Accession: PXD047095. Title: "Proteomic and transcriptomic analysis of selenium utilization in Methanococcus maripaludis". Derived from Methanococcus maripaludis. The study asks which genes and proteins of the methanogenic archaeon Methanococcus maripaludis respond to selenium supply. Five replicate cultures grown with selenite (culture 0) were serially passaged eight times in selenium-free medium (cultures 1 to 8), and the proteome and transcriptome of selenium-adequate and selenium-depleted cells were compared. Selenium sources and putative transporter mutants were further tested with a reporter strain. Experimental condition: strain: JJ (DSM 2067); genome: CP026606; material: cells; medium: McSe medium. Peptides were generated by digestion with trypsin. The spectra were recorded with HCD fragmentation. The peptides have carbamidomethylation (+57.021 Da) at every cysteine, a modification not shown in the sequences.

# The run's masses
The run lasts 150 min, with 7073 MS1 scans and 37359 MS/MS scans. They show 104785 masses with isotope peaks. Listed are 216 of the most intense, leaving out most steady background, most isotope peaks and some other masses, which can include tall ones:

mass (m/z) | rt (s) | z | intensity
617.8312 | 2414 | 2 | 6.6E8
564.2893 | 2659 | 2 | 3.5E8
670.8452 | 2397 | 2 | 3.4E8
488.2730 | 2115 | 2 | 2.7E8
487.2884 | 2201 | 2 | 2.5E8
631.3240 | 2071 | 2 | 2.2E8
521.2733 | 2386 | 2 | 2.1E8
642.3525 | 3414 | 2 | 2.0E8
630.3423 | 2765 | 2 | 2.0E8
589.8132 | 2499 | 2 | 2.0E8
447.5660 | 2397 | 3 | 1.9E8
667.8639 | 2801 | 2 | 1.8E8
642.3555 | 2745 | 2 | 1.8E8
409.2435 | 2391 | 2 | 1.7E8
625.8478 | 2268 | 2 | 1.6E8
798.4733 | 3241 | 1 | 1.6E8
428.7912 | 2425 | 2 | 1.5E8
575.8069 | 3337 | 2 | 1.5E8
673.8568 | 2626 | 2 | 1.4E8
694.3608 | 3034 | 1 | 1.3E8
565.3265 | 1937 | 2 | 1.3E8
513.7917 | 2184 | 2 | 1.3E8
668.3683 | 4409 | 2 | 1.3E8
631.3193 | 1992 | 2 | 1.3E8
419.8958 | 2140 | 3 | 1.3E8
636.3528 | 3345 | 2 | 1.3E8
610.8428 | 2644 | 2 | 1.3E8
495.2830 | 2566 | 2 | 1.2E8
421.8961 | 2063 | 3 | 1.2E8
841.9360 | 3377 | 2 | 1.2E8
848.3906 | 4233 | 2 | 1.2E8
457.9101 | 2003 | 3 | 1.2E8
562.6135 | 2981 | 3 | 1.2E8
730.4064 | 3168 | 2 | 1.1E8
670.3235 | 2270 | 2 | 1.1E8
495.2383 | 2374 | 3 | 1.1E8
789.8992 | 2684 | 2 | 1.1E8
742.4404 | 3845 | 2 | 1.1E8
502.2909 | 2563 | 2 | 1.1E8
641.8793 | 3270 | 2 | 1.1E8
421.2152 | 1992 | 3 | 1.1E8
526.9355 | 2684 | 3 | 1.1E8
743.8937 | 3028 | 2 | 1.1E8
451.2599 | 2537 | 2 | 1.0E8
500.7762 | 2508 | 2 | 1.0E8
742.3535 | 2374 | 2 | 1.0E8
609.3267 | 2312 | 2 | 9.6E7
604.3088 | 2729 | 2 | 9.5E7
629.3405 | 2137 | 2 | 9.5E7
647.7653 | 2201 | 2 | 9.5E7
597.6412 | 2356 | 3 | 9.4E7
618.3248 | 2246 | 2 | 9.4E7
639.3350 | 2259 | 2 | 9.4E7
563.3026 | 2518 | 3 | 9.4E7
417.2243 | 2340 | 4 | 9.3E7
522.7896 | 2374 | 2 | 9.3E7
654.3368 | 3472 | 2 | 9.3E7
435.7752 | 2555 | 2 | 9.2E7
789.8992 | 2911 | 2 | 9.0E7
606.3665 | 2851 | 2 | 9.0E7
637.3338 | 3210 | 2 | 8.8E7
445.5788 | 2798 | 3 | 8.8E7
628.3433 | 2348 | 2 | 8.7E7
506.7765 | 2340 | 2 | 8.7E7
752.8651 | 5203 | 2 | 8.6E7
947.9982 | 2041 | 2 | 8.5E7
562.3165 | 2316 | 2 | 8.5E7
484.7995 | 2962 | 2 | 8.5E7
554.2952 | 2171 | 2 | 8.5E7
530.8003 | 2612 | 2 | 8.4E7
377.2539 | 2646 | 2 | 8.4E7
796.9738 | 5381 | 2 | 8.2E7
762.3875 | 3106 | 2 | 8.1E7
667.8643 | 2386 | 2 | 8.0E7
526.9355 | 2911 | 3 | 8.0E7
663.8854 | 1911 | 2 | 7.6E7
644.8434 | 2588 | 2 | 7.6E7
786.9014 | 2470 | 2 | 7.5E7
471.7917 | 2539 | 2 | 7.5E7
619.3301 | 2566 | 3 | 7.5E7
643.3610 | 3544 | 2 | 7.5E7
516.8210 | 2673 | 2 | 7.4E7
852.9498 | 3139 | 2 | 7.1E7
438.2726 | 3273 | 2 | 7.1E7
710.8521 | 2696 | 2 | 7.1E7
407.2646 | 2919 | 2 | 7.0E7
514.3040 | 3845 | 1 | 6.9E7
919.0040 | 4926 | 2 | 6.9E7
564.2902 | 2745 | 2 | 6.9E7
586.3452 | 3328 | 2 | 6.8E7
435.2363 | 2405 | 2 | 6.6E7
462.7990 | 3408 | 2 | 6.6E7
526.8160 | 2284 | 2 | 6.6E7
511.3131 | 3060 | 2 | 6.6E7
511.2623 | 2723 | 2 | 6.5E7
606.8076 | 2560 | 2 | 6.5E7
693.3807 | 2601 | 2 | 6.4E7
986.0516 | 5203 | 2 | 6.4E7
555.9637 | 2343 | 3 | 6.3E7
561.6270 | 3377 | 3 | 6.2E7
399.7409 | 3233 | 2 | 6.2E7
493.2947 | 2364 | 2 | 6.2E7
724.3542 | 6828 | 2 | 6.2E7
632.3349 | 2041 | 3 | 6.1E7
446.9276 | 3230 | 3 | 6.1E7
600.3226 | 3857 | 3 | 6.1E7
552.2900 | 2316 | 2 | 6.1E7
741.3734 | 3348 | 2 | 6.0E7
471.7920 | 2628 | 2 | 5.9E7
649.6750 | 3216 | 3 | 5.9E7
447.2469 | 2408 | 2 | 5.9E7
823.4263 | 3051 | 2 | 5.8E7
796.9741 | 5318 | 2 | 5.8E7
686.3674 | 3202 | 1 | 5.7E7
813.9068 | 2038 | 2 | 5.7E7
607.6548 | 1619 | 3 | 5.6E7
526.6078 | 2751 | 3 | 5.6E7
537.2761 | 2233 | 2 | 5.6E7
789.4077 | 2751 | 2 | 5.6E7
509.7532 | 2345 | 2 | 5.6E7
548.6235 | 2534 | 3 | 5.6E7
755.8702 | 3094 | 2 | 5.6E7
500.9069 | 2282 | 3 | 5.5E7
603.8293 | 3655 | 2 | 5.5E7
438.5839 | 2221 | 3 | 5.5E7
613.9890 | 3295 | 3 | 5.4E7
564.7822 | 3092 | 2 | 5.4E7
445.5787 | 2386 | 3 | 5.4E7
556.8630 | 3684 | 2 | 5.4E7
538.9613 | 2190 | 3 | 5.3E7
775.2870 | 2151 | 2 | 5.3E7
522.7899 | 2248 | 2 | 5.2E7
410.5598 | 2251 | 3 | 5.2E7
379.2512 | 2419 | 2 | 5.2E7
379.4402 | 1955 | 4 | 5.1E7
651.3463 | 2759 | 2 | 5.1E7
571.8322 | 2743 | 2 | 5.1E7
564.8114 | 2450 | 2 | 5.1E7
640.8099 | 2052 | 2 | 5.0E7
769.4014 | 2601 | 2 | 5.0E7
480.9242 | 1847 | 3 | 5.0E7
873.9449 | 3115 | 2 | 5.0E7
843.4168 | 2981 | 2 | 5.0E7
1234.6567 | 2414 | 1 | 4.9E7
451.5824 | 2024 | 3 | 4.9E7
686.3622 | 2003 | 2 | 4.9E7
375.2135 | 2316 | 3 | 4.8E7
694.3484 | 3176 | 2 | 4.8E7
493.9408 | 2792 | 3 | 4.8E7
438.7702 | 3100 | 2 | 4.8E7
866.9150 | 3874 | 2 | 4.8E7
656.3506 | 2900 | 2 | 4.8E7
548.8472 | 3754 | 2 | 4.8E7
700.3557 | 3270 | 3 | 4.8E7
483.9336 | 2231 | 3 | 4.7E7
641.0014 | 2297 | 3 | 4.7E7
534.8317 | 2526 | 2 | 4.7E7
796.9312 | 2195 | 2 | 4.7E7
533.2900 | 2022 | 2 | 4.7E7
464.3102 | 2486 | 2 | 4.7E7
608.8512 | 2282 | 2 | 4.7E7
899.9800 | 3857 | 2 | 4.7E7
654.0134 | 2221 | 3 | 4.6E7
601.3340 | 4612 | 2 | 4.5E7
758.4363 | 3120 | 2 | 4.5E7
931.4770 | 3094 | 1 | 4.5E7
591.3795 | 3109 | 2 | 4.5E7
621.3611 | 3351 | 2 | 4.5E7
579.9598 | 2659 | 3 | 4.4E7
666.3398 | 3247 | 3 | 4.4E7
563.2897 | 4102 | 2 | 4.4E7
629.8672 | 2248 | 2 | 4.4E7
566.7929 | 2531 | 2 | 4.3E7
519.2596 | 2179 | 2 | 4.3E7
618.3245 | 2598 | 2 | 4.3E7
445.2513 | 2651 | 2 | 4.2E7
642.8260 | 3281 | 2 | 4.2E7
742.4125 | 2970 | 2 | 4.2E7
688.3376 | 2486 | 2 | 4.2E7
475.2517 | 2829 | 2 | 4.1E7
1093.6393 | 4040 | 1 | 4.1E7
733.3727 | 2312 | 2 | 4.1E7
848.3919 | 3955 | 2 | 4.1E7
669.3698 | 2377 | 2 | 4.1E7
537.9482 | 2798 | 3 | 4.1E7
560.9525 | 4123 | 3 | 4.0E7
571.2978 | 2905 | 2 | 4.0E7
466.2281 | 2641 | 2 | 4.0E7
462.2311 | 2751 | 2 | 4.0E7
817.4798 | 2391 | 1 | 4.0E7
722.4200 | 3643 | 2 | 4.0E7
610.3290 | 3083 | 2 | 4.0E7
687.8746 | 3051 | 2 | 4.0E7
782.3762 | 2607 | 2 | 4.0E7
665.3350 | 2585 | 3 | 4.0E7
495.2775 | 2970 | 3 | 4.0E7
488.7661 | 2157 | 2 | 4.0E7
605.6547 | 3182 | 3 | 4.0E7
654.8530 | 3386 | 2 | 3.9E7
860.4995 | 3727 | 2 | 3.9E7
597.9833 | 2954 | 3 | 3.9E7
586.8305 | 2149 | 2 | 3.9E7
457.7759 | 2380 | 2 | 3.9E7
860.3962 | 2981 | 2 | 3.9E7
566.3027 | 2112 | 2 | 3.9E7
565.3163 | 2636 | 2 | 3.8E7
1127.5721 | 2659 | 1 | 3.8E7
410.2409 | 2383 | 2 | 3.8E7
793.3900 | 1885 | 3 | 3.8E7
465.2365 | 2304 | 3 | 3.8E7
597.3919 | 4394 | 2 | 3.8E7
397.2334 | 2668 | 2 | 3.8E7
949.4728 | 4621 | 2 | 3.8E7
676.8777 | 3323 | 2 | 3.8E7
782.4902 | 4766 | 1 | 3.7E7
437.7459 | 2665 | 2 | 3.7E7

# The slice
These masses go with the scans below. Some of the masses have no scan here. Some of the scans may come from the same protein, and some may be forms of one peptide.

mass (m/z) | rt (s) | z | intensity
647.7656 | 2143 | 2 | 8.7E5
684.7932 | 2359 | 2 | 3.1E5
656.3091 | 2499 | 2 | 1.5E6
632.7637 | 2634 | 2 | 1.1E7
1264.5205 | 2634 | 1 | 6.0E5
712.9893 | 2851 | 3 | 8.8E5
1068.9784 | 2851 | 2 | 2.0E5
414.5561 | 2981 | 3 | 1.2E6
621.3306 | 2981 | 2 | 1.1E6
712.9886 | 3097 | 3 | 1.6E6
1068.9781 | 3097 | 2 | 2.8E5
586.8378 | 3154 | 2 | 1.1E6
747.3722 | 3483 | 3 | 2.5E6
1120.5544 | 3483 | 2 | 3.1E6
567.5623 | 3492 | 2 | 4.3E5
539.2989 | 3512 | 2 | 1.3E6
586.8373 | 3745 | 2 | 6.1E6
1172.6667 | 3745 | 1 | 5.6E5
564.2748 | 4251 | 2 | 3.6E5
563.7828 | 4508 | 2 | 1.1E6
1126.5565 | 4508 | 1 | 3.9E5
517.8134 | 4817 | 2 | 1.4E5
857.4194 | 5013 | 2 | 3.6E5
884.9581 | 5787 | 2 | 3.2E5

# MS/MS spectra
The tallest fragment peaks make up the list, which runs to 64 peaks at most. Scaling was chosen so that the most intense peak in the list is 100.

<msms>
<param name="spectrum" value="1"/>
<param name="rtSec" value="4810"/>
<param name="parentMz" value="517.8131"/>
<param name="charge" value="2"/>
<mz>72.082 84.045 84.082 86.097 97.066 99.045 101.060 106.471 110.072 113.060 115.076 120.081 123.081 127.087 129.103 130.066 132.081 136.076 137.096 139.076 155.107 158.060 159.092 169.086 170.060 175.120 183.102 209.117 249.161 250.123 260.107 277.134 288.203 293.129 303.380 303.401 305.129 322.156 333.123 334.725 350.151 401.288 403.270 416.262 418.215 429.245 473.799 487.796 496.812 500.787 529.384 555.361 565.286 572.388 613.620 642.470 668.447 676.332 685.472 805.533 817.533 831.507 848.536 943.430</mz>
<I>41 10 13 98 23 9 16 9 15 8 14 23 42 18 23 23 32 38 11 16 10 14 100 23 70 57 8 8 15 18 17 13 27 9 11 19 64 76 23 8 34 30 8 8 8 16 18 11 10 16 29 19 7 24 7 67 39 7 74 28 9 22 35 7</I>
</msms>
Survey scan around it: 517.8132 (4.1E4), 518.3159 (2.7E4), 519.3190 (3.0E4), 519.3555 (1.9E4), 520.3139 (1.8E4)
Match: WYIK(+43.01)LIR [highly likely, 90%]
Protein: Isoleucine--tRNA ligase (ileS, Q6LX78)
Peak identities: 86.10 = Imm-L/I; 136.08 = Imm-Y; 159.09 = Imm-W; 175.12 = y1; 288.20 = y2; 322.16 = a2; 334.73 = y5-17^2; 350.15 = b2; 401.29 = y3; 416.26 = y6-17^2; 555.36 = y4-17; 572.39 = y4; 668.45 = y5-17; 685.47 = y5; 831.51 = y6-17; 848.54 = y6

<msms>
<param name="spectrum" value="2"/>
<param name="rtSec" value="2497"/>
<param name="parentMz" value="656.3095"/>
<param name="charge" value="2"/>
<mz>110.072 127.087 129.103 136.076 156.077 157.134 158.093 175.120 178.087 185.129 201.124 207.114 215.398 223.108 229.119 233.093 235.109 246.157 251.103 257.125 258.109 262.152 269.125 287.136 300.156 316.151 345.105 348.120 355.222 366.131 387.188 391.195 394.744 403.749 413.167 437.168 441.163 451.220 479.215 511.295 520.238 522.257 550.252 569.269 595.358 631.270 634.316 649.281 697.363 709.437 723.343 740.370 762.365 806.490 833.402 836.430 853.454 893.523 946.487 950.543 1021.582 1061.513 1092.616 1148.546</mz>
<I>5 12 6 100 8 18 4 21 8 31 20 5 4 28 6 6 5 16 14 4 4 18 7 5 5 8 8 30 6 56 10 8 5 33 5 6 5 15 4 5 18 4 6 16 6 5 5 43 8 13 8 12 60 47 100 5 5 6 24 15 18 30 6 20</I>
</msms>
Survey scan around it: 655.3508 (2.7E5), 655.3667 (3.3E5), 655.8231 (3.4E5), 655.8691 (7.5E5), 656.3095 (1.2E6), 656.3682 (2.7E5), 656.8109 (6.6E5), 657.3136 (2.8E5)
Match: YSDIAIEEESR [almost certain, 99%]
Protein: Uncharacterized protein YbgA (DUF1722 family)/uncharacterized protein YbbK (DUF523 family) (HNP85_000765, A0A8T4CPV0)
Peak identities: 136.08 = Imm-Y; 157.13 = internal-IA-28; 158.09 = y1-17; 175.12 = y1; 185.13 = internal-IA; 201.12 = internal-DI-28; 223.11 = a2; 229.12 = internal-DI; 233.09 = b2-18; 251.10 = b2; 262.15 = y2; 300.16 = internal-DIA; 316.15 = internal-SDI; 348.12 = b3-18; 366.13 = b3; 387.19 = internal-SDIA; 391.20 = y3; 451.22 = a4; 479.22 = b4; 520.24 = y4; 522.26 = y9-18^2; 550.25 = b5; 631.27 = y5-18; 649.28 = y5; 762.37 = y6; 833.40 = y7; 946.49 = y8; 1061.51 = y9; 1148.55 = y10

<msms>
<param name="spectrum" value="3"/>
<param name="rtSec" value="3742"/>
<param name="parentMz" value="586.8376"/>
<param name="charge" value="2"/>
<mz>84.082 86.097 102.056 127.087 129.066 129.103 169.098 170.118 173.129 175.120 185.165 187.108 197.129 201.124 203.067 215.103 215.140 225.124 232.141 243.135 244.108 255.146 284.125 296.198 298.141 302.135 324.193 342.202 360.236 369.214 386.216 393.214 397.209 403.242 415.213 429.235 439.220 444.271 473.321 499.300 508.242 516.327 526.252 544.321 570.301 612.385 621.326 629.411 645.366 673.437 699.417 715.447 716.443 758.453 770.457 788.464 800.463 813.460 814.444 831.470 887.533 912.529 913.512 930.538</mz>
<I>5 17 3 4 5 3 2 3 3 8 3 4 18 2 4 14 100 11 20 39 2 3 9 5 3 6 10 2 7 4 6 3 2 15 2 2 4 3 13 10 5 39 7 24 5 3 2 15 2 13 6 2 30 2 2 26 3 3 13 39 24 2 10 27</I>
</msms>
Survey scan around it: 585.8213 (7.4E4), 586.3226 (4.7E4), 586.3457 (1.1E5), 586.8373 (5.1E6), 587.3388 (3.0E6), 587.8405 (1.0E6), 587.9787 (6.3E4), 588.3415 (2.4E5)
Match: EIVDSILK(+43.01)GR [highly likely, 90%]
Protein: Isoleucine--tRNA ligase (ileS, Q6LX78)
Peak identities: 86.10 = Imm-L/I; 102.06 = a1; 173.13 = internal-SI-28; 175.12 = y1; 187.11 = internal-VD-28; 201.12 = internal-SI; 203.07 = internal-DS; 215.10 = internal-VD; 215.14 = a2; 225.12 = b2-18; 232.14 = y2; 243.14 = b2; 284.13 = internal-VDS-18; 302.14 = internal-VDS; 324.19 = b3-18; 342.20 = b3; 386.22 = y3-17; 403.24 = y3; 429.24 = internal-DSIL; 439.22 = b4-18; 499.30 = y4-17; 516.33 = y4; 526.25 = b5-18; 612.39 = y5-17; 629.41 = y5; 699.42 = y6-17; 716.44 = y6; 813.46 = y7-18; 814.44 = y7-17; 831.47 = y7; 912.53 = y8-18; 913.51 = y8-17; 930.54 = y8

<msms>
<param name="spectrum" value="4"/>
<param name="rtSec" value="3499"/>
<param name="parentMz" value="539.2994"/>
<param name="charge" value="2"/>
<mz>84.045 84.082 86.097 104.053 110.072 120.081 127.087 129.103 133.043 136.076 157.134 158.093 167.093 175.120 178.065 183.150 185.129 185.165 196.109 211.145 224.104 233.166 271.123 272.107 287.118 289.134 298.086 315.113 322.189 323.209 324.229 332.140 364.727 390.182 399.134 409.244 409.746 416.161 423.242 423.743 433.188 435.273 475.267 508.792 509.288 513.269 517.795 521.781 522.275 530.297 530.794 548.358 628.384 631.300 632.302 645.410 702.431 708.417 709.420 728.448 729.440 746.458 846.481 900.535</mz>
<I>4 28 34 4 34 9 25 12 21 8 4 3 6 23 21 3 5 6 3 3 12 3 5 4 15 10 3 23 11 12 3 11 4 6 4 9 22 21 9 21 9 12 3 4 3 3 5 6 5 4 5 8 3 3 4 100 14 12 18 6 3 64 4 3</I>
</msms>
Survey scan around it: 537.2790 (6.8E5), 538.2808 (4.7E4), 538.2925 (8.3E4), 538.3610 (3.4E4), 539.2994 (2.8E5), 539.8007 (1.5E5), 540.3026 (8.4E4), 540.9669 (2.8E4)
Match: CK(+43.01)TPLLFR [highly likely, 85%]; or (+43.01)-CKTPLLFR [less likely, 5%]
Localization is not certain.
Protein: Isoleucine--tRNA ligase (ileS, Q6LX78)
Peak identities under the best match: 86.10 = Imm-L/I; 120.08 = Imm-F; 133.04 = a1; 158.09 = y1-17; 175.12 = y1; 183.15 = internal-PL-28; 211.15 = internal-PL; 315.11 = b2-17; 322.19 = y2; 323.21 = y5^2; 324.23 = internal-PLL; 332.14 = b2; 364.73 = y6-18^2; 416.16 = b3-17; 433.19 = b3; 435.27 = y3; 530.30 = prec-18^2; 548.36 = y4; 628.38 = y5-17; 645.41 = y5; 728.45 = y6-18; 746.46 = y6; 900.54 = y7-17

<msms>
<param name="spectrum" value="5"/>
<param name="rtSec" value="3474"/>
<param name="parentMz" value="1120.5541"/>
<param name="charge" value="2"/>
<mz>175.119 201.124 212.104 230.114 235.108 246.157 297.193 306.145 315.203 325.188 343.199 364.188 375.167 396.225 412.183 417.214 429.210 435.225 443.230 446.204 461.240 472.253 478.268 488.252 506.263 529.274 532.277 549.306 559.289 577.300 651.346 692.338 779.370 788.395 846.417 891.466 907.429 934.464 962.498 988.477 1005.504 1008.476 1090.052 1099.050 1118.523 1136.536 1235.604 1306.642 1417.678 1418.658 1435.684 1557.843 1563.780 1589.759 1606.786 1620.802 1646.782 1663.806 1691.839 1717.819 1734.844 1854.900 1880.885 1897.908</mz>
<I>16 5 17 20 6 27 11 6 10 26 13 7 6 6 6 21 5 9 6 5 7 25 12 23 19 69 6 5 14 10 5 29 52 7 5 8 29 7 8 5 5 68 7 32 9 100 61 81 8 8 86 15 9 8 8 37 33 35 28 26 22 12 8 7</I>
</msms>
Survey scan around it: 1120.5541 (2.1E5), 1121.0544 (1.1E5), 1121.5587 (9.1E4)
Match: AASLYAGK(+43.01)EAVQTQSYGPEAR [highly likely, 90%]
Protein: 2-oxoacid:ferredoxin oxidoreductase subunit gamma (H0S71_03260, A0A7J9NSJ0)
Peak identities: 175.12 = y1; 201.12 = internal-SL; 212.10 = b3-18; 230.11 = b3; 235.11 = internal-YA; 246.16 = y2; 315.20 = a4; 325.19 = b4-18; 343.20 = b4; 364.19 = internal-SLY; 429.21 = internal-AGK(+43.01)E; 435.23 = internal-ASLY; 472.25 = y4; 478.27 = a5; 488.25 = b5-18; 506.26 = b5; 529.27 = y5; 549.31 = a6; 559.29 = b6-18; 577.30 = b6; 692.34 = y6; 779.37 = y7; 788.40 = b8-17; 907.43 = y8; 934.46 = b9; 988.48 = b10-17; 1005.50 = b10; 1008.48 = y9; 1118.52 = y10-18; 1136.54 = y10; 1235.60 = y11; 1306.64 = y12; 1417.68 = y13-18; 1418.66 = y13-17; 1435.68 = y13; 1589.76 = y14-17; 1606.79 = y14; 1646.78 = y15-17; 1663.81 = y15; 1717.82 = y16-17; 1734.84 = y16; 1880.89 = y17-17; 1897.91 = y17

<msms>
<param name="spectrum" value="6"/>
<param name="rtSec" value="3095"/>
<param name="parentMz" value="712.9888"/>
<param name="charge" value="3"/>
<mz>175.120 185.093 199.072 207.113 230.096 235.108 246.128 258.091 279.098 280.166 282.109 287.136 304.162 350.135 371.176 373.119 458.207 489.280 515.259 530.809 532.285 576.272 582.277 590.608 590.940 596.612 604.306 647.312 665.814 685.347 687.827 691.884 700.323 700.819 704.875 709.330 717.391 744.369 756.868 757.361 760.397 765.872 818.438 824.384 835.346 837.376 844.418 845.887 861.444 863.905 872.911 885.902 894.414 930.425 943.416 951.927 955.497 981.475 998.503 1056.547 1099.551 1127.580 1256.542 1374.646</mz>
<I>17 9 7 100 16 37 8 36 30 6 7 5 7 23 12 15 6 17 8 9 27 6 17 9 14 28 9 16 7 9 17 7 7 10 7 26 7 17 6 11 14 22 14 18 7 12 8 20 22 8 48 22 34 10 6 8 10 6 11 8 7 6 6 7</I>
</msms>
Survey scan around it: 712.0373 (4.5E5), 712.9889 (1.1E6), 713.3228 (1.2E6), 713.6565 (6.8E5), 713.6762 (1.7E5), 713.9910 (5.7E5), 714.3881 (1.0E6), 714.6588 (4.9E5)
Match: AYDPCLSCATHTIDGK(+43.01)ER [highly likely, 85%]
Protein: F420-non-reducing hydrogenase large subunit (HNP85_000520, A0A8T4CLH4)
Peak identities: 175.12 = y1; 207.11 = a2; 230.10 = internal-PC-28; 235.11 = b2; 258.09 = internal-PC; 279.10 = internal-YD; 287.14 = y2-17; 304.16 = y2; 350.14 = b3; 371.18 = internal-PCL; 373.12 = internal-DPC; 458.21 = internal-PCLS; 515.26 = y4-17; 532.29 = y4; 596.61 = y15^3; 647.31 = y5; 665.81 = y11^2; 700.32 = y12-18^2; 700.82 = y12-17^2; 709.33 = y12^2; 756.87 = y13-18^2; 757.36 = y13-17^2; 760.40 = y6; 765.87 = y13^2; 837.38 = y14-17^2; 844.42 = y7-17; 845.89 = y14^2; 861.44 = y7; 885.90 = y15-17^2; 894.41 = y15^2; 943.42 = y16-17^2; 951.93 = y16^2; 981.48 = y8-17; 998.50 = y8; 1099.55 = y9

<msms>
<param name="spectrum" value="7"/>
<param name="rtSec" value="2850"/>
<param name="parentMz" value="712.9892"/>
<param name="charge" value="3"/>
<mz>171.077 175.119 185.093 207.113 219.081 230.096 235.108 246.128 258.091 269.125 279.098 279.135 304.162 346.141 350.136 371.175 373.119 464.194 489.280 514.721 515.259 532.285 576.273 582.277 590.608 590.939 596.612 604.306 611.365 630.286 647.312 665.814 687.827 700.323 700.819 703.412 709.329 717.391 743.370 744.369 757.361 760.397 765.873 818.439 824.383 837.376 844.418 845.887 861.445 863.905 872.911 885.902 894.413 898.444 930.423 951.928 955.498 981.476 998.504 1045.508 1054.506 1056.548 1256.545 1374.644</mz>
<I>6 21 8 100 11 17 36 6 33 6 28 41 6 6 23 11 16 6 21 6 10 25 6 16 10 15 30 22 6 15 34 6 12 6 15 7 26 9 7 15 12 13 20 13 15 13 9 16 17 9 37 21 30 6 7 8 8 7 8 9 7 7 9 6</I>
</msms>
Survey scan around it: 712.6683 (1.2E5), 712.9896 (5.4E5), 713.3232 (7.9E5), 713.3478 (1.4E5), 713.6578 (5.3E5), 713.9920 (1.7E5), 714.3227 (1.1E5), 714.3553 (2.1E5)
The same precursor as scan 6, but 4 min earlier. The peaks in common include scan 6's y8, y11^2, y12^2, y13^2, y14^2, y15^2, y15^3 and y16^2.
Match: AYDPCLSCATHTIDGK(+43.01)ER [highly likely, 85%]
Protein: F420-non-reducing hydrogenase large subunit (HNP85_000520, A0A8T4CLH4)
Peak identities: 175.12 = y1; 207.11 = a2; 230.10 = internal-PC-28; 235.11 = b2; 258.09 = internal-PC; 279.10 = internal-YD; 304.16 = y2; 350.14 = b3; 371.18 = internal-PCL; 373.12 = internal-DPC; 515.26 = y4-17; 532.29 = y4; 596.61 = y15^3; 630.29 = y5-17; 647.31 = y5; 665.81 = y11^2; 700.32 = y12-18^2; 700.82 = y12-17^2; 709.33 = y12^2; 743.37 = y6-17; 757.36 = y13-17^2; 760.40 = y6; 765.87 = y13^2; 837.38 = y14-17^2; 844.42 = y7-17; 845.89 = y14^2; 861.45 = y7; 885.90 = y15-17^2; 894.41 = y15^2; 951.93 = y16^2; 981.48 = y8-17; 998.50 = y8

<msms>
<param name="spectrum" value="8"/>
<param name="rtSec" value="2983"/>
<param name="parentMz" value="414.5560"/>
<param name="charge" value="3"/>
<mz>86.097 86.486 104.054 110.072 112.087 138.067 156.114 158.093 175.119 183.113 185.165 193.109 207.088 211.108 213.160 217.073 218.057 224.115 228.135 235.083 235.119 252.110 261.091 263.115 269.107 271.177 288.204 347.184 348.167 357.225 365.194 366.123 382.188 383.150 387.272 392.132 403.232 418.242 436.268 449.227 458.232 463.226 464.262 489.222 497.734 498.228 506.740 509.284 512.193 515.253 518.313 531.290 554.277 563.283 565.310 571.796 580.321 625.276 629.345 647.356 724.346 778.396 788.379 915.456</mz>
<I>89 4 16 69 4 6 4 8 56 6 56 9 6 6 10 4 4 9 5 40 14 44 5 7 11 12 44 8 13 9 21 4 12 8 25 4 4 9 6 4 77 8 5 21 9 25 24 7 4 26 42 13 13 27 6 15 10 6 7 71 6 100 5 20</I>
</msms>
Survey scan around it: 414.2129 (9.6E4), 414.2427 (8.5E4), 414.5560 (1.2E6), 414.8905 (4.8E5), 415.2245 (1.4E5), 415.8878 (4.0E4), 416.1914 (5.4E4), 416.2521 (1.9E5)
Match: VLNHMEMVIR [almost certain, 99%]
Protein: F420-non-reducing hydrogenase large subunit (HNP85_000520, A0A8T4CLH4)
Peak identities: 86.10 = Imm-L/I; 104.05 = Imm-M; 110.07 = Imm-H; 112.09 = Imm-R-17; 158.09 = y1-17; 175.12 = y1; 185.17 = a2; 213.16 = b2; 224.12 = internal-NH-28; 228.14 = internal-LN; 252.11 = internal-NH; 261.09 = internal-ME; 269.11 = internal-HM; 271.18 = y2-17; 288.20 = y2; 365.19 = internal-LNH; 383.15 = internal-NHM; 387.27 = y3; 392.13 = internal-MEM; 436.27 = a4; 449.23 = y7-18^2; 458.23 = y7^2; 464.26 = b4; 506.74 = y8-17^2; 512.19 = internal-NHME; 515.25 = y8^2; 518.31 = y4; 563.28 = y9-17^2; 571.80 = y9^2; 629.35 = y5-18; 647.36 = y5; 724.35 = b6; 778.40 = y6; 915.46 = y7

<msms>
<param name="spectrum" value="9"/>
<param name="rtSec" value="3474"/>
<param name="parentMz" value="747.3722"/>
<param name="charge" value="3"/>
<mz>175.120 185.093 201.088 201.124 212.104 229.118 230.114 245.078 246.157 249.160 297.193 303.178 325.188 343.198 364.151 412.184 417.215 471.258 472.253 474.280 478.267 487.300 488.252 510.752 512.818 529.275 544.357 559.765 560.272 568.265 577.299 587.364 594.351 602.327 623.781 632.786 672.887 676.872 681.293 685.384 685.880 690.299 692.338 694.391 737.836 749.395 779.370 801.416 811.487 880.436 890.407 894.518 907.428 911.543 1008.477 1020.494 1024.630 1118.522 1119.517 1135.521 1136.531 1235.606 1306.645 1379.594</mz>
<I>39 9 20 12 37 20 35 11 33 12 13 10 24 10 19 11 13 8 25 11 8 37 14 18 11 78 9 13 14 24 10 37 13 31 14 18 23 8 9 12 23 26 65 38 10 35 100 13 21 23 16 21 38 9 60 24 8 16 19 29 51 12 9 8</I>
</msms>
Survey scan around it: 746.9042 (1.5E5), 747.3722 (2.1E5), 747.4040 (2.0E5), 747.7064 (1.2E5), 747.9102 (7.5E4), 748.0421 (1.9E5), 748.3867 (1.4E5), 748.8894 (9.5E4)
Same neutral mass as scan 5, at another charge and at about the same time. Shared peaks include that scan's y5, y6, y7, y8, y9, y10, y11 and y12.
Match: AASLYAGK(+43.01)EAVQTQSYGPEAR [highly likely, 90%]
Protein: 2-oxoacid:ferredoxin oxidoreductase subunit gamma (H0S71_03260, A0A7J9NSJ0)
Peak identities: 175.12 = y1; 201.09 = internal-EA; 201.12 = internal-SL; 212.10 = b3-18; 230.11 = b3; 246.16 = y2; 325.19 = b4-18; 343.20 = b4; 471.26 = internal-K(+43.01)EAV; 472.25 = y4; 488.25 = b5-18; 529.28 = y5; 559.77 = y10-18^2; 560.27 = y10-18^2 iso1; 577.30 = b6; 692.34 = y6; 779.37 = y7; 890.41 = y8-17; 907.43 = y8; 1008.48 = y9; 1118.52 = y10-18; 1119.52 = y10-17; 1136.53 = y10; 1235.61 = y11; 1306.65 = y12

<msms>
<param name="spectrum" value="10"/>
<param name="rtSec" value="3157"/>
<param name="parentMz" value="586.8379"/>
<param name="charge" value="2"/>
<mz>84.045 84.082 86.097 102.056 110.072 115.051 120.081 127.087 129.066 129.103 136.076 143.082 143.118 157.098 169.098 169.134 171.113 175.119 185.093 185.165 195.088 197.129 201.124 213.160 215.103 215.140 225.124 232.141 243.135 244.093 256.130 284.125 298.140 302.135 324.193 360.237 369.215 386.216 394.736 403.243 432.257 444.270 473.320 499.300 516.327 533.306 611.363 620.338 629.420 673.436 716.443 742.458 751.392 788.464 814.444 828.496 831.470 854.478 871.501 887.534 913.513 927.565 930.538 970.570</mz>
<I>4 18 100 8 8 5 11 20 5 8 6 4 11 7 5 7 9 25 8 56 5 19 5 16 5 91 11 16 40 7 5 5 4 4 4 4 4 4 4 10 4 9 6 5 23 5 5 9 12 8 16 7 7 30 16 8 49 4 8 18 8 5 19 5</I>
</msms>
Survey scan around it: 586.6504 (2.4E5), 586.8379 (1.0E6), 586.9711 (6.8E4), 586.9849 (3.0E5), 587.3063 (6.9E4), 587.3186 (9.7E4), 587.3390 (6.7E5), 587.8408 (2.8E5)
Same precursor as scan 3, but 10 min earlier. Recurring here: scan 3's b2, y1, y2, y3, y4, y6, y7 and y8.
Match: EIVDSILK(+43.01)GR [highly likely, 90%]
Protein: Isoleucine--tRNA ligase (ileS, Q6LX78)
Peak identities: 84.05 = Imm-E-18; 86.10 = Imm-L/I; 102.06 = a1; 175.12 = y1; 185.17 = internal-IV-28; 201.12 = internal-SI; 213.16 = internal-IV; 215.10 = internal-VD; 215.14 = a2; 225.12 = b2-18; 232.14 = y2; 243.14 = b2; 284.13 = internal-VDS-18; 302.14 = internal-VDS; 324.19 = b3-18; 386.22 = y3-17; 403.24 = y3; 499.30 = y4-17; 516.33 = y4; 716.44 = y6; 814.44 = y7-17; 831.47 = y7; 913.51 = y8-17; 930.54 = y8

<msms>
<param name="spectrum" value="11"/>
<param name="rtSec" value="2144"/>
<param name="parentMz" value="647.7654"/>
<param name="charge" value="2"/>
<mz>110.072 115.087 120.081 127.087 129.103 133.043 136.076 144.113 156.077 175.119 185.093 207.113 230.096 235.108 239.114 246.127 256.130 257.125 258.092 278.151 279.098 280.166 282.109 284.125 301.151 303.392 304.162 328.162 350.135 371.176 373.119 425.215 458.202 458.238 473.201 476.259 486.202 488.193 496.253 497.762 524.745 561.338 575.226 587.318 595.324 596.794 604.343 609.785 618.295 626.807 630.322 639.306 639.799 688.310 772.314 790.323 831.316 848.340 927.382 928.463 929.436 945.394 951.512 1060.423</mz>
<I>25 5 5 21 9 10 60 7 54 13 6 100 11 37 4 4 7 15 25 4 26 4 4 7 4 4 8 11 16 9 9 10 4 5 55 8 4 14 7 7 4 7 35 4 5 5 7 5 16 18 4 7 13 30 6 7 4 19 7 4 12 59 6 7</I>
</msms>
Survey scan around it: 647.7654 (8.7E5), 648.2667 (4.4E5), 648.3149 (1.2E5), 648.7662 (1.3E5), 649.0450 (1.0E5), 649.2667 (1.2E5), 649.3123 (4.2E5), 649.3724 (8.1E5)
Relative to scan 6, the neutral mass is about 842.43 Da lighter. Shared peaks include scan 6's b2 and b3. Shifted by that mass, divided by the ion's charge: scan 6's y8 to 156.08 (y1 here), y9 to 257.13 (y2 here), y15^2 to 473.20 (y8^2 here).
Match: AYDPCLSCATH [almost certain, 99%]
Protein: F420-non-reducing hydrogenase large subunit (HNP85_000520, A0A8T4CLH4)
Peak identities: 110.07 = Imm-H; 133.04 = Imm-C(cam); 136.08 = Imm-Y; 156.08 = y1; 207.11 = a2; 230.10 = internal-PC-28; 235.11 = b2; 239.11 = y2-18; 257.13 = y2; 258.09 = internal-PC; 279.10 = internal-YD; 328.16 = y3; 350.14 = b3; 371.18 = internal-PCL; 373.12 = internal-DPC; 473.20 = y8^2; 486.20 = internal-DPCL; 488.19 = y4; 575.23 = y5; 688.31 = y6; 848.34 = y7; 927.38 = y8-18; 945.39 = y8; 1060.42 = y9

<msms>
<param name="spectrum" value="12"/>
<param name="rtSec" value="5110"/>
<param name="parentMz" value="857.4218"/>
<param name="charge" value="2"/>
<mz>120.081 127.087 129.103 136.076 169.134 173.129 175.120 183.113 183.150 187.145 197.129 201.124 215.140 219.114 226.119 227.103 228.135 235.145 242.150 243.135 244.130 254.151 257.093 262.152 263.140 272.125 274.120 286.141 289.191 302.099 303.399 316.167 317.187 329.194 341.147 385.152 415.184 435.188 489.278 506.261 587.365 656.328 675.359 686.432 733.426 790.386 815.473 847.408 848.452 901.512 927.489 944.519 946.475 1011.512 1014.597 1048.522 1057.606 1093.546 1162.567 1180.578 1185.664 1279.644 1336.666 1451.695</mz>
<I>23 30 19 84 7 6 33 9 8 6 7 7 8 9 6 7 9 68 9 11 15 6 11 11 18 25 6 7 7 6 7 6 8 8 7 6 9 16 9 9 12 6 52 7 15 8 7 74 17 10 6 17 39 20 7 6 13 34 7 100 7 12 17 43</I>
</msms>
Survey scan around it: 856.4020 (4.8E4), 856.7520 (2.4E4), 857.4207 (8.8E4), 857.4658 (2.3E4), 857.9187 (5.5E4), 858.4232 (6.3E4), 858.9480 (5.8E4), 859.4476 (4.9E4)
Match: YVN(+0.98)GVSFVGDWNISR [almost certain, 99%]
Protein: Isoleucine--tRNA ligase (ileS, Q6LX78)
Peak identities: 120.08 = Imm-F; 136.08 = Imm-Y; 173.13 = internal-IS-28; 175.12 = y1; 183.11 = internal-IS-18; 201.12 = internal-IS; 226.12 = internal-GVS-18; 228.14 = internal-NI; 235.15 = a2; 244.13 = internal-GVS; 262.15 = y2; 263.14 = b2; 272.13 = internal-VN(+0.98)G; 435.19 = b4; 489.28 = y4; 675.36 = y5; 790.39 = y6; 847.41 = y7; 946.48 = y8; 1093.55 = y9; 1162.57 = y10-18; 1180.58 = y10; 1279.64 = y11; 1336.67 = y12; 1451.70 = y13

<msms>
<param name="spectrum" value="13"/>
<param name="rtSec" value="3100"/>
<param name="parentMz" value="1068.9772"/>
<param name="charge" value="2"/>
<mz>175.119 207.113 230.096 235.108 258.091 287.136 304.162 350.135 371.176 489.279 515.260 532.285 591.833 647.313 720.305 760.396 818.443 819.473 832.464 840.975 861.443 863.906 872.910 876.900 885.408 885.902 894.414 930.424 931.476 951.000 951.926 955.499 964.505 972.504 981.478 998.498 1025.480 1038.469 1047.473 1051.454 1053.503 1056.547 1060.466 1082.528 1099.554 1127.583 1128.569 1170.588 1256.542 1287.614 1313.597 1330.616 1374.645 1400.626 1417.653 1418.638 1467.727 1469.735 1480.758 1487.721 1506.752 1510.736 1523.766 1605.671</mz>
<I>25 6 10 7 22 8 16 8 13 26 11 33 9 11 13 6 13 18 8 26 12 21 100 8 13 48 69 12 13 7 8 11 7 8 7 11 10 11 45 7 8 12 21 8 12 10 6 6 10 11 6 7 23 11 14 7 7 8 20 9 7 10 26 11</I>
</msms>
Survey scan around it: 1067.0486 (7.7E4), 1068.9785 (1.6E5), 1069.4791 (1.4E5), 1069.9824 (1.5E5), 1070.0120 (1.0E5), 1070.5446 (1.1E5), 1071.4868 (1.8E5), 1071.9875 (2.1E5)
The same neutral mass as scan 6, at another charge and at about the same time. Shared peaks include scan 6's y4, y5, y6, y7, y8, y9, y15^2 and y16^2.
Match: AYDPCLSCATHTIDGK(+43.01)ER [highly likely, 90%]
Protein: F420-non-reducing hydrogenase large subunit (HNP85_000520, A0A8T4CLH4)
Peak identities: 175.12 = y1; 207.11 = a2; 230.10 = internal-PC-28; 235.11 = b2; 258.09 = internal-PC; 287.14 = y2-17; 304.16 = y2; 350.14 = b3; 371.18 = internal-PCL; 515.26 = y4-17; 532.29 = y4; 647.31 = y5; 720.31 = b6; 760.40 = y6; 861.44 = y7; 885.41 = y15-18^2; 885.90 = y15-17^2; 894.41 = y15^2; 951.93 = y16^2; 981.48 = y8-17; 998.50 = y8; 1060.47 = prec-17^2; 1082.53 = y9-17; 1099.55 = y9; 1170.59 = y10; 1313.60 = y11-17; 1330.62 = y11; 1400.63 = y12-17; 1417.65 = y12; 1605.67 = b14

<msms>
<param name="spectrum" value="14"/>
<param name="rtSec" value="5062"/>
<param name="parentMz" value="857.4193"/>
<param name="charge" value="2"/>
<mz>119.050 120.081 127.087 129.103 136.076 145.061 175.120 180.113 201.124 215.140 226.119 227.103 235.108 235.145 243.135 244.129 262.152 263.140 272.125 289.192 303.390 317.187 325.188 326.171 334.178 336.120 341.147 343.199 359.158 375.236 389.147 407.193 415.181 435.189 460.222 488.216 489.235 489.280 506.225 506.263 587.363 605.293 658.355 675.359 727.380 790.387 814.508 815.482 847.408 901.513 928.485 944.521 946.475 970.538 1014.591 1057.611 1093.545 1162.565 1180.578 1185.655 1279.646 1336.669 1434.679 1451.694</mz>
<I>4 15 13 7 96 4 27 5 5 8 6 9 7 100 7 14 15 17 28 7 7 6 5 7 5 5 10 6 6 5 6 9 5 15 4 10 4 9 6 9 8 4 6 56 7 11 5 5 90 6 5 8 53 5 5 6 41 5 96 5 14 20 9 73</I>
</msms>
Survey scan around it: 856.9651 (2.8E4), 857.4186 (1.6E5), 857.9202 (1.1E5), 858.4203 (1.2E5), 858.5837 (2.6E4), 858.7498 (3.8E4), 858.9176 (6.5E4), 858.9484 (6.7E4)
The same precursor as scan 12. Shared peaks include that scan's y6, y7, y8, y9, y10, y11, y12 and y13.
Match: YVN(+0.98)GVSFVGDWNISR [almost certain, 99%]
Protein: Isoleucine--tRNA ligase (ileS, Q6LX78)
Peak identities: 120.08 = Imm-F; 136.08 = Imm-Y; 175.12 = y1; 201.12 = internal-IS; 226.12 = internal-GVS-18; 235.11 = internal-SF; 235.15 = a2; 244.13 = internal-GVS; 262.15 = y2; 263.14 = b2; 272.13 = internal-VN(+0.98)G; 334.18 = internal-VSF; 359.16 = internal-N(+0.98)GVS; 375.24 = y3; 407.19 = a4; 435.19 = b4; 489.28 = y4; 675.36 = y5; 790.39 = y6; 847.41 = y7; 946.48 = y8; 1093.55 = y9; 1162.57 = y10-18; 1180.58 = y10; 1279.65 = y11; 1336.67 = y12; 1434.68 = b13-18; 1451.69 = y13

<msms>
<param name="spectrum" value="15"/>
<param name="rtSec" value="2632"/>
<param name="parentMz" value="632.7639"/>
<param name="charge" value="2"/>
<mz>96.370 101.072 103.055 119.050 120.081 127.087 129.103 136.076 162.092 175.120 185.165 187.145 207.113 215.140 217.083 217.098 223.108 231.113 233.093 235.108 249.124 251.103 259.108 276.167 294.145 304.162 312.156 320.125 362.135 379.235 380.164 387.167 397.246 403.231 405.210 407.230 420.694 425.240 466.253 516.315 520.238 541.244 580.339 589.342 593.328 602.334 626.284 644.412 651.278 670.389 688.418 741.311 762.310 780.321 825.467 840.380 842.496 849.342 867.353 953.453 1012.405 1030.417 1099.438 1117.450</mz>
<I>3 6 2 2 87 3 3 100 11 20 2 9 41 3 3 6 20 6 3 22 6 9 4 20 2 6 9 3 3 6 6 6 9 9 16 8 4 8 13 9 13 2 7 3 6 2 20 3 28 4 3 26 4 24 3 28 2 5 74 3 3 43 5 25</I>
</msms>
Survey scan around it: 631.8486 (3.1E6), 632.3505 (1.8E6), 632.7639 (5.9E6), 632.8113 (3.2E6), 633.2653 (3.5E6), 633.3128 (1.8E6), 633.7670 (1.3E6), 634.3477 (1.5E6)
Match: FSYSEMDETR [almost certain, 99%]
Protein: Isoleucine--tRNA ligase (ileS, Q6LX78)
Peak identities: 120.08 = Imm-F; 136.08 = Imm-Y; 175.12 = y1; 207.11 = a2; 217.08 = internal-SE; 217.10 = b2-18; 223.11 = internal-SY-28; 233.09 = internal-SY-18; 235.11 = b2; 251.10 = internal-SY; 276.17 = y2; 380.16 = b3-18; 405.21 = y3; 520.24 = y4; 651.28 = y5; 762.31 = y6-18; 780.32 = y6; 849.34 = y7-18; 867.35 = y7; 1012.41 = y8-18; 1030.42 = y8; 1099.44 = y9-18; 1117.45 = y9

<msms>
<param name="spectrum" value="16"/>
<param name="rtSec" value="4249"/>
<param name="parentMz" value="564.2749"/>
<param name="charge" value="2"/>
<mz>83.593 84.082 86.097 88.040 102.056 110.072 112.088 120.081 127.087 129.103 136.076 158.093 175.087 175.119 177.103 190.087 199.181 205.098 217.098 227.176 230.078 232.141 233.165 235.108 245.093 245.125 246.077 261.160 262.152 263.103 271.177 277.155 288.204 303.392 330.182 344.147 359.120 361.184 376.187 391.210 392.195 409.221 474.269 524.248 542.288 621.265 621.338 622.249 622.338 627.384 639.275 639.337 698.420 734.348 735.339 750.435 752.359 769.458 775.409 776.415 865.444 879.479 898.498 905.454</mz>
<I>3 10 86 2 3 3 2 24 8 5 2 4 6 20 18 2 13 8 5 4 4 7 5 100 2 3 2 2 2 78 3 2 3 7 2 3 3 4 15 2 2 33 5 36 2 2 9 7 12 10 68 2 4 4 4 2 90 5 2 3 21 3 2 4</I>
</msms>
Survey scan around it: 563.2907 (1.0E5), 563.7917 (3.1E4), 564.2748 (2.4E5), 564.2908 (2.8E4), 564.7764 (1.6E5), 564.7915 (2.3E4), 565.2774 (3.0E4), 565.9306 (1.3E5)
Match: DFILN(+0.98)DFSR [almost certain, 99%]
Protein: Isoleucine--tRNA ligase (ileS, Q6LX78)
Peak identities: 86.10 = Imm-L/I; 88.04 = a1; 112.09 = Imm-R-17; 120.08 = Imm-F; 158.09 = y1-17; 175.12 = y1; 199.18 = internal-IL-28; 227.18 = internal-IL; 233.17 = internal-FI-28; 235.11 = a2; 245.09 = b2-18; 245.13 = y2-17; 261.16 = internal-FI; 262.15 = y2; 263.10 = b2; 344.15 = internal-LN(+0.98)D; 376.19 = b3; 391.21 = y3-18; 392.20 = y3-17; 409.22 = y3; 524.25 = y4; 621.27 = y5-18; 622.25 = y5-17; 639.28 = y5; 734.35 = y6-18; 735.34 = y6-17; 752.36 = y6; 865.44 = y7

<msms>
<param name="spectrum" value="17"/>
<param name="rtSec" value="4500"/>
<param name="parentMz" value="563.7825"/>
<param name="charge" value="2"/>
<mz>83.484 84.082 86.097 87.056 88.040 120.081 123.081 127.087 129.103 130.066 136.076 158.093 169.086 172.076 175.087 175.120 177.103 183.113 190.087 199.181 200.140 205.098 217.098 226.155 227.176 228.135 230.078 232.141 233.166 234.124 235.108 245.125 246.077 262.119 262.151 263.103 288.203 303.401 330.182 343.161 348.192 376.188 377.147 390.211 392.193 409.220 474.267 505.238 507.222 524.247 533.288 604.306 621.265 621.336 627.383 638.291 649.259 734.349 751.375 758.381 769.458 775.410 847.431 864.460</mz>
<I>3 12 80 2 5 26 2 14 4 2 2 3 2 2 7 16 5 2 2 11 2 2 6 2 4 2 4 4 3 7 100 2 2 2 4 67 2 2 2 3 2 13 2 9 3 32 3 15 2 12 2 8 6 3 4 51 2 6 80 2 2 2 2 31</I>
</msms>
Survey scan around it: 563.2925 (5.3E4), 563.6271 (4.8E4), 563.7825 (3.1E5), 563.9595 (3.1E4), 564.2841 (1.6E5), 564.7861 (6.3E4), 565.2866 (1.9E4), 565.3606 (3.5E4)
Against scan 16, this peptide measures about 0.98 Da lighter. The peaks in common include that scan's b2, b3, y1, y2, y3 and y4. Moved by the same mass: scan 16's y5 to 638.29, y6 to 751.38, y7 to 864.46.
Match: DFILNDFSR [almost certain, 99%]
Protein: Isoleucine--tRNA ligase (ileS, Q6LX78)
Peak identities: 86.10 = Imm-L/I; 87.06 = Imm-N; 88.04 = a1; 120.08 = Imm-F; 158.09 = y1-17; 175.12 = y1; 199.18 = internal-IL-28; 200.14 = internal-LN-28; 227.18 = internal-IL; 228.14 = internal-LN; 230.08 = internal-ND; 235.11 = a2; 245.13 = y2-17; 262.15 = y2; 263.10 = b2; 343.16 = internal-LND; 348.19 = a3; 376.19 = b3; 377.15 = internal-NDF; 392.19 = y3-17; 409.22 = y3; 507.22 = y4-17; 524.25 = y4; 621.27 = y5-17; 638.29 = y5; 734.35 = y6-17; 751.38 = y6; 847.43 = y7-17; 864.46 = y7

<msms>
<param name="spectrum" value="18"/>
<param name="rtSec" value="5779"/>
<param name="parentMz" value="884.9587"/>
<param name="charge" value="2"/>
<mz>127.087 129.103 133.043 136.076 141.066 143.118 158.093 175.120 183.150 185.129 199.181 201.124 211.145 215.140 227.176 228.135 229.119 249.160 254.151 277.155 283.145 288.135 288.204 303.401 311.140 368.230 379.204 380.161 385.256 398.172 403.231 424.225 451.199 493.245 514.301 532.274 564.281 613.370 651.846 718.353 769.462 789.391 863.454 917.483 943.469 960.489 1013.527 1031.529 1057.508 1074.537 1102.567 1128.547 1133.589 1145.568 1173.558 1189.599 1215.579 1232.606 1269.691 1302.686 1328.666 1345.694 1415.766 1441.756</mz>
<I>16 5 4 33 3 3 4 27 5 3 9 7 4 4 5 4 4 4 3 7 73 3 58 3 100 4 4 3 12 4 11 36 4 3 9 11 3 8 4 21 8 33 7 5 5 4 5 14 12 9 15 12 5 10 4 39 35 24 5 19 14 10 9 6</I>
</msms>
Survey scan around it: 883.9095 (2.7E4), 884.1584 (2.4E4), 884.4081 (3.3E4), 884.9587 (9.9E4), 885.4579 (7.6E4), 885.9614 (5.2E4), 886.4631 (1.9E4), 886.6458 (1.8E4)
Match: FYLLSANK(+43.01)AWEDLR [highly likely, 90%]
Protein: Isoleucine--tRNA ligase (ileS, Q6LX78)
Peak identities: 136.08 = Imm-Y; 158.09 = y1-17; 175.12 = y1; 199.18 = internal-LL-28; 201.12 = internal-LS; 227.18 = internal-LL; 229.12 = internal-DL; 249.16 = internal-YL-28; 277.16 = internal-YL; 283.15 = a2; 288.20 = y2; 311.14 = b2; 403.23 = y3; 424.23 = b3; 532.27 = y4; 564.28 = y9-18^2; 718.35 = y5; 789.39 = y6; 943.47 = y7-17; 960.49 = y7; 1057.51 = y8-17; 1074.54 = y8; 1128.55 = y9-17; 1145.57 = y9; 1215.58 = y10-17; 1232.61 = y10; 1328.67 = y11-17; 1345.69 = y11; 1441.76 = y12-17

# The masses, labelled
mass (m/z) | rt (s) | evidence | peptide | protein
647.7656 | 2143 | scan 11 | AYDPCLSCATH | F420-non-reducing hydrogenase large subunit (A0A8T4CLH4)
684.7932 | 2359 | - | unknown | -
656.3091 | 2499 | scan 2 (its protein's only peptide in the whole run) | YSDIAIEEESR | Uncharacterized protein YbgA (DUF1722 family)/uncharacterized protein YbbK (DUF523 family) (A0A8T4CPV0) (rests on one peptide)
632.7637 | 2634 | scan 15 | FSYSEMDETR | ileS
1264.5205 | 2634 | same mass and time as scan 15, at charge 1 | FSYSEMDETR | ileS
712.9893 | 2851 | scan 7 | AYDPCLSCATHTIDGK(+43.01)ER | F420-non-reducing hydrogenase large subunit (A0A8T4CLH4)
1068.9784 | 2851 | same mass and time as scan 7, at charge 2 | AYDPCLSCATHTIDGK(+43.01)ER | F420-non-reducing hydrogenase large subunit (A0A8T4CLH4)
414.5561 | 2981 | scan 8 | VLNHMEMVIR | F420-non-reducing hydrogenase large subunit (A0A8T4CLH4)
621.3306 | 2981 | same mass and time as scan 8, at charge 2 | VLNHMEMVIR | F420-non-reducing hydrogenase large subunit (A0A8T4CLH4)
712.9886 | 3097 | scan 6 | AYDPCLSCATHTIDGK(+43.01)ER | F420-non-reducing hydrogenase large subunit (A0A8T4CLH4)
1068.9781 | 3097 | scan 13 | AYDPCLSCATHTIDGK(+43.01)ER | F420-non-reducing hydrogenase large subunit (A0A8T4CLH4)
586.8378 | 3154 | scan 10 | EIVDSILK(+43.01)GR | ileS
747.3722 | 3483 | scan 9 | AASLYAGK(+43.01)EAVQTQSYGPEAR | 2-oxoacid:ferredoxin oxidoreductase subunit gamma (A0A7J9NSJ0)
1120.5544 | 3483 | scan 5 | AASLYAGK(+43.01)EAVQTQSYGPEAR | 2-oxoacid:ferredoxin oxidoreductase subunit gamma (A0A7J9NSJ0)
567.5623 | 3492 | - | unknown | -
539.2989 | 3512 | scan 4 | CK(+43.01)TPLLFR (site uncertain) | ileS
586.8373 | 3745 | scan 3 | EIVDSILK(+43.01)GR | ileS
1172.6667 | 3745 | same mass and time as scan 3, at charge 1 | EIVDSILK(+43.01)GR | ileS
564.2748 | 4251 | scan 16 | DFILN(+0.98)DFSR | ileS
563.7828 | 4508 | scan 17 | DFILNDFSR | ileS
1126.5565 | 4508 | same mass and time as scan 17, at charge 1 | DFILNDFSR | ileS
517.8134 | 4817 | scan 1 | WYIK(+43.01)LIR | ileS
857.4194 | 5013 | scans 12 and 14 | YVN(+0.98)GVSFVGDWNISR | ileS
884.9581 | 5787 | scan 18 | FYLLSANK(+43.01)AWEDLR | ileS

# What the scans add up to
- Scans 1, 3, 4, 10, 12, 14, 15, 16, 17 and 18: 7 peptides of Isoleucine--tRNA ligase (ileS, Q6LX78). These scans cover residues 408-415, 449-463, 623-646, 714-729 and 808-817 of its 1034 residues.
- Scans 6, 7, 8, 11 and 13: 3 peptides of F420-non-reducing hydrogenase large subunit (HNP85_000520, A0A8T4CLH4). These scans cover residues 428-455 of its 471 residues.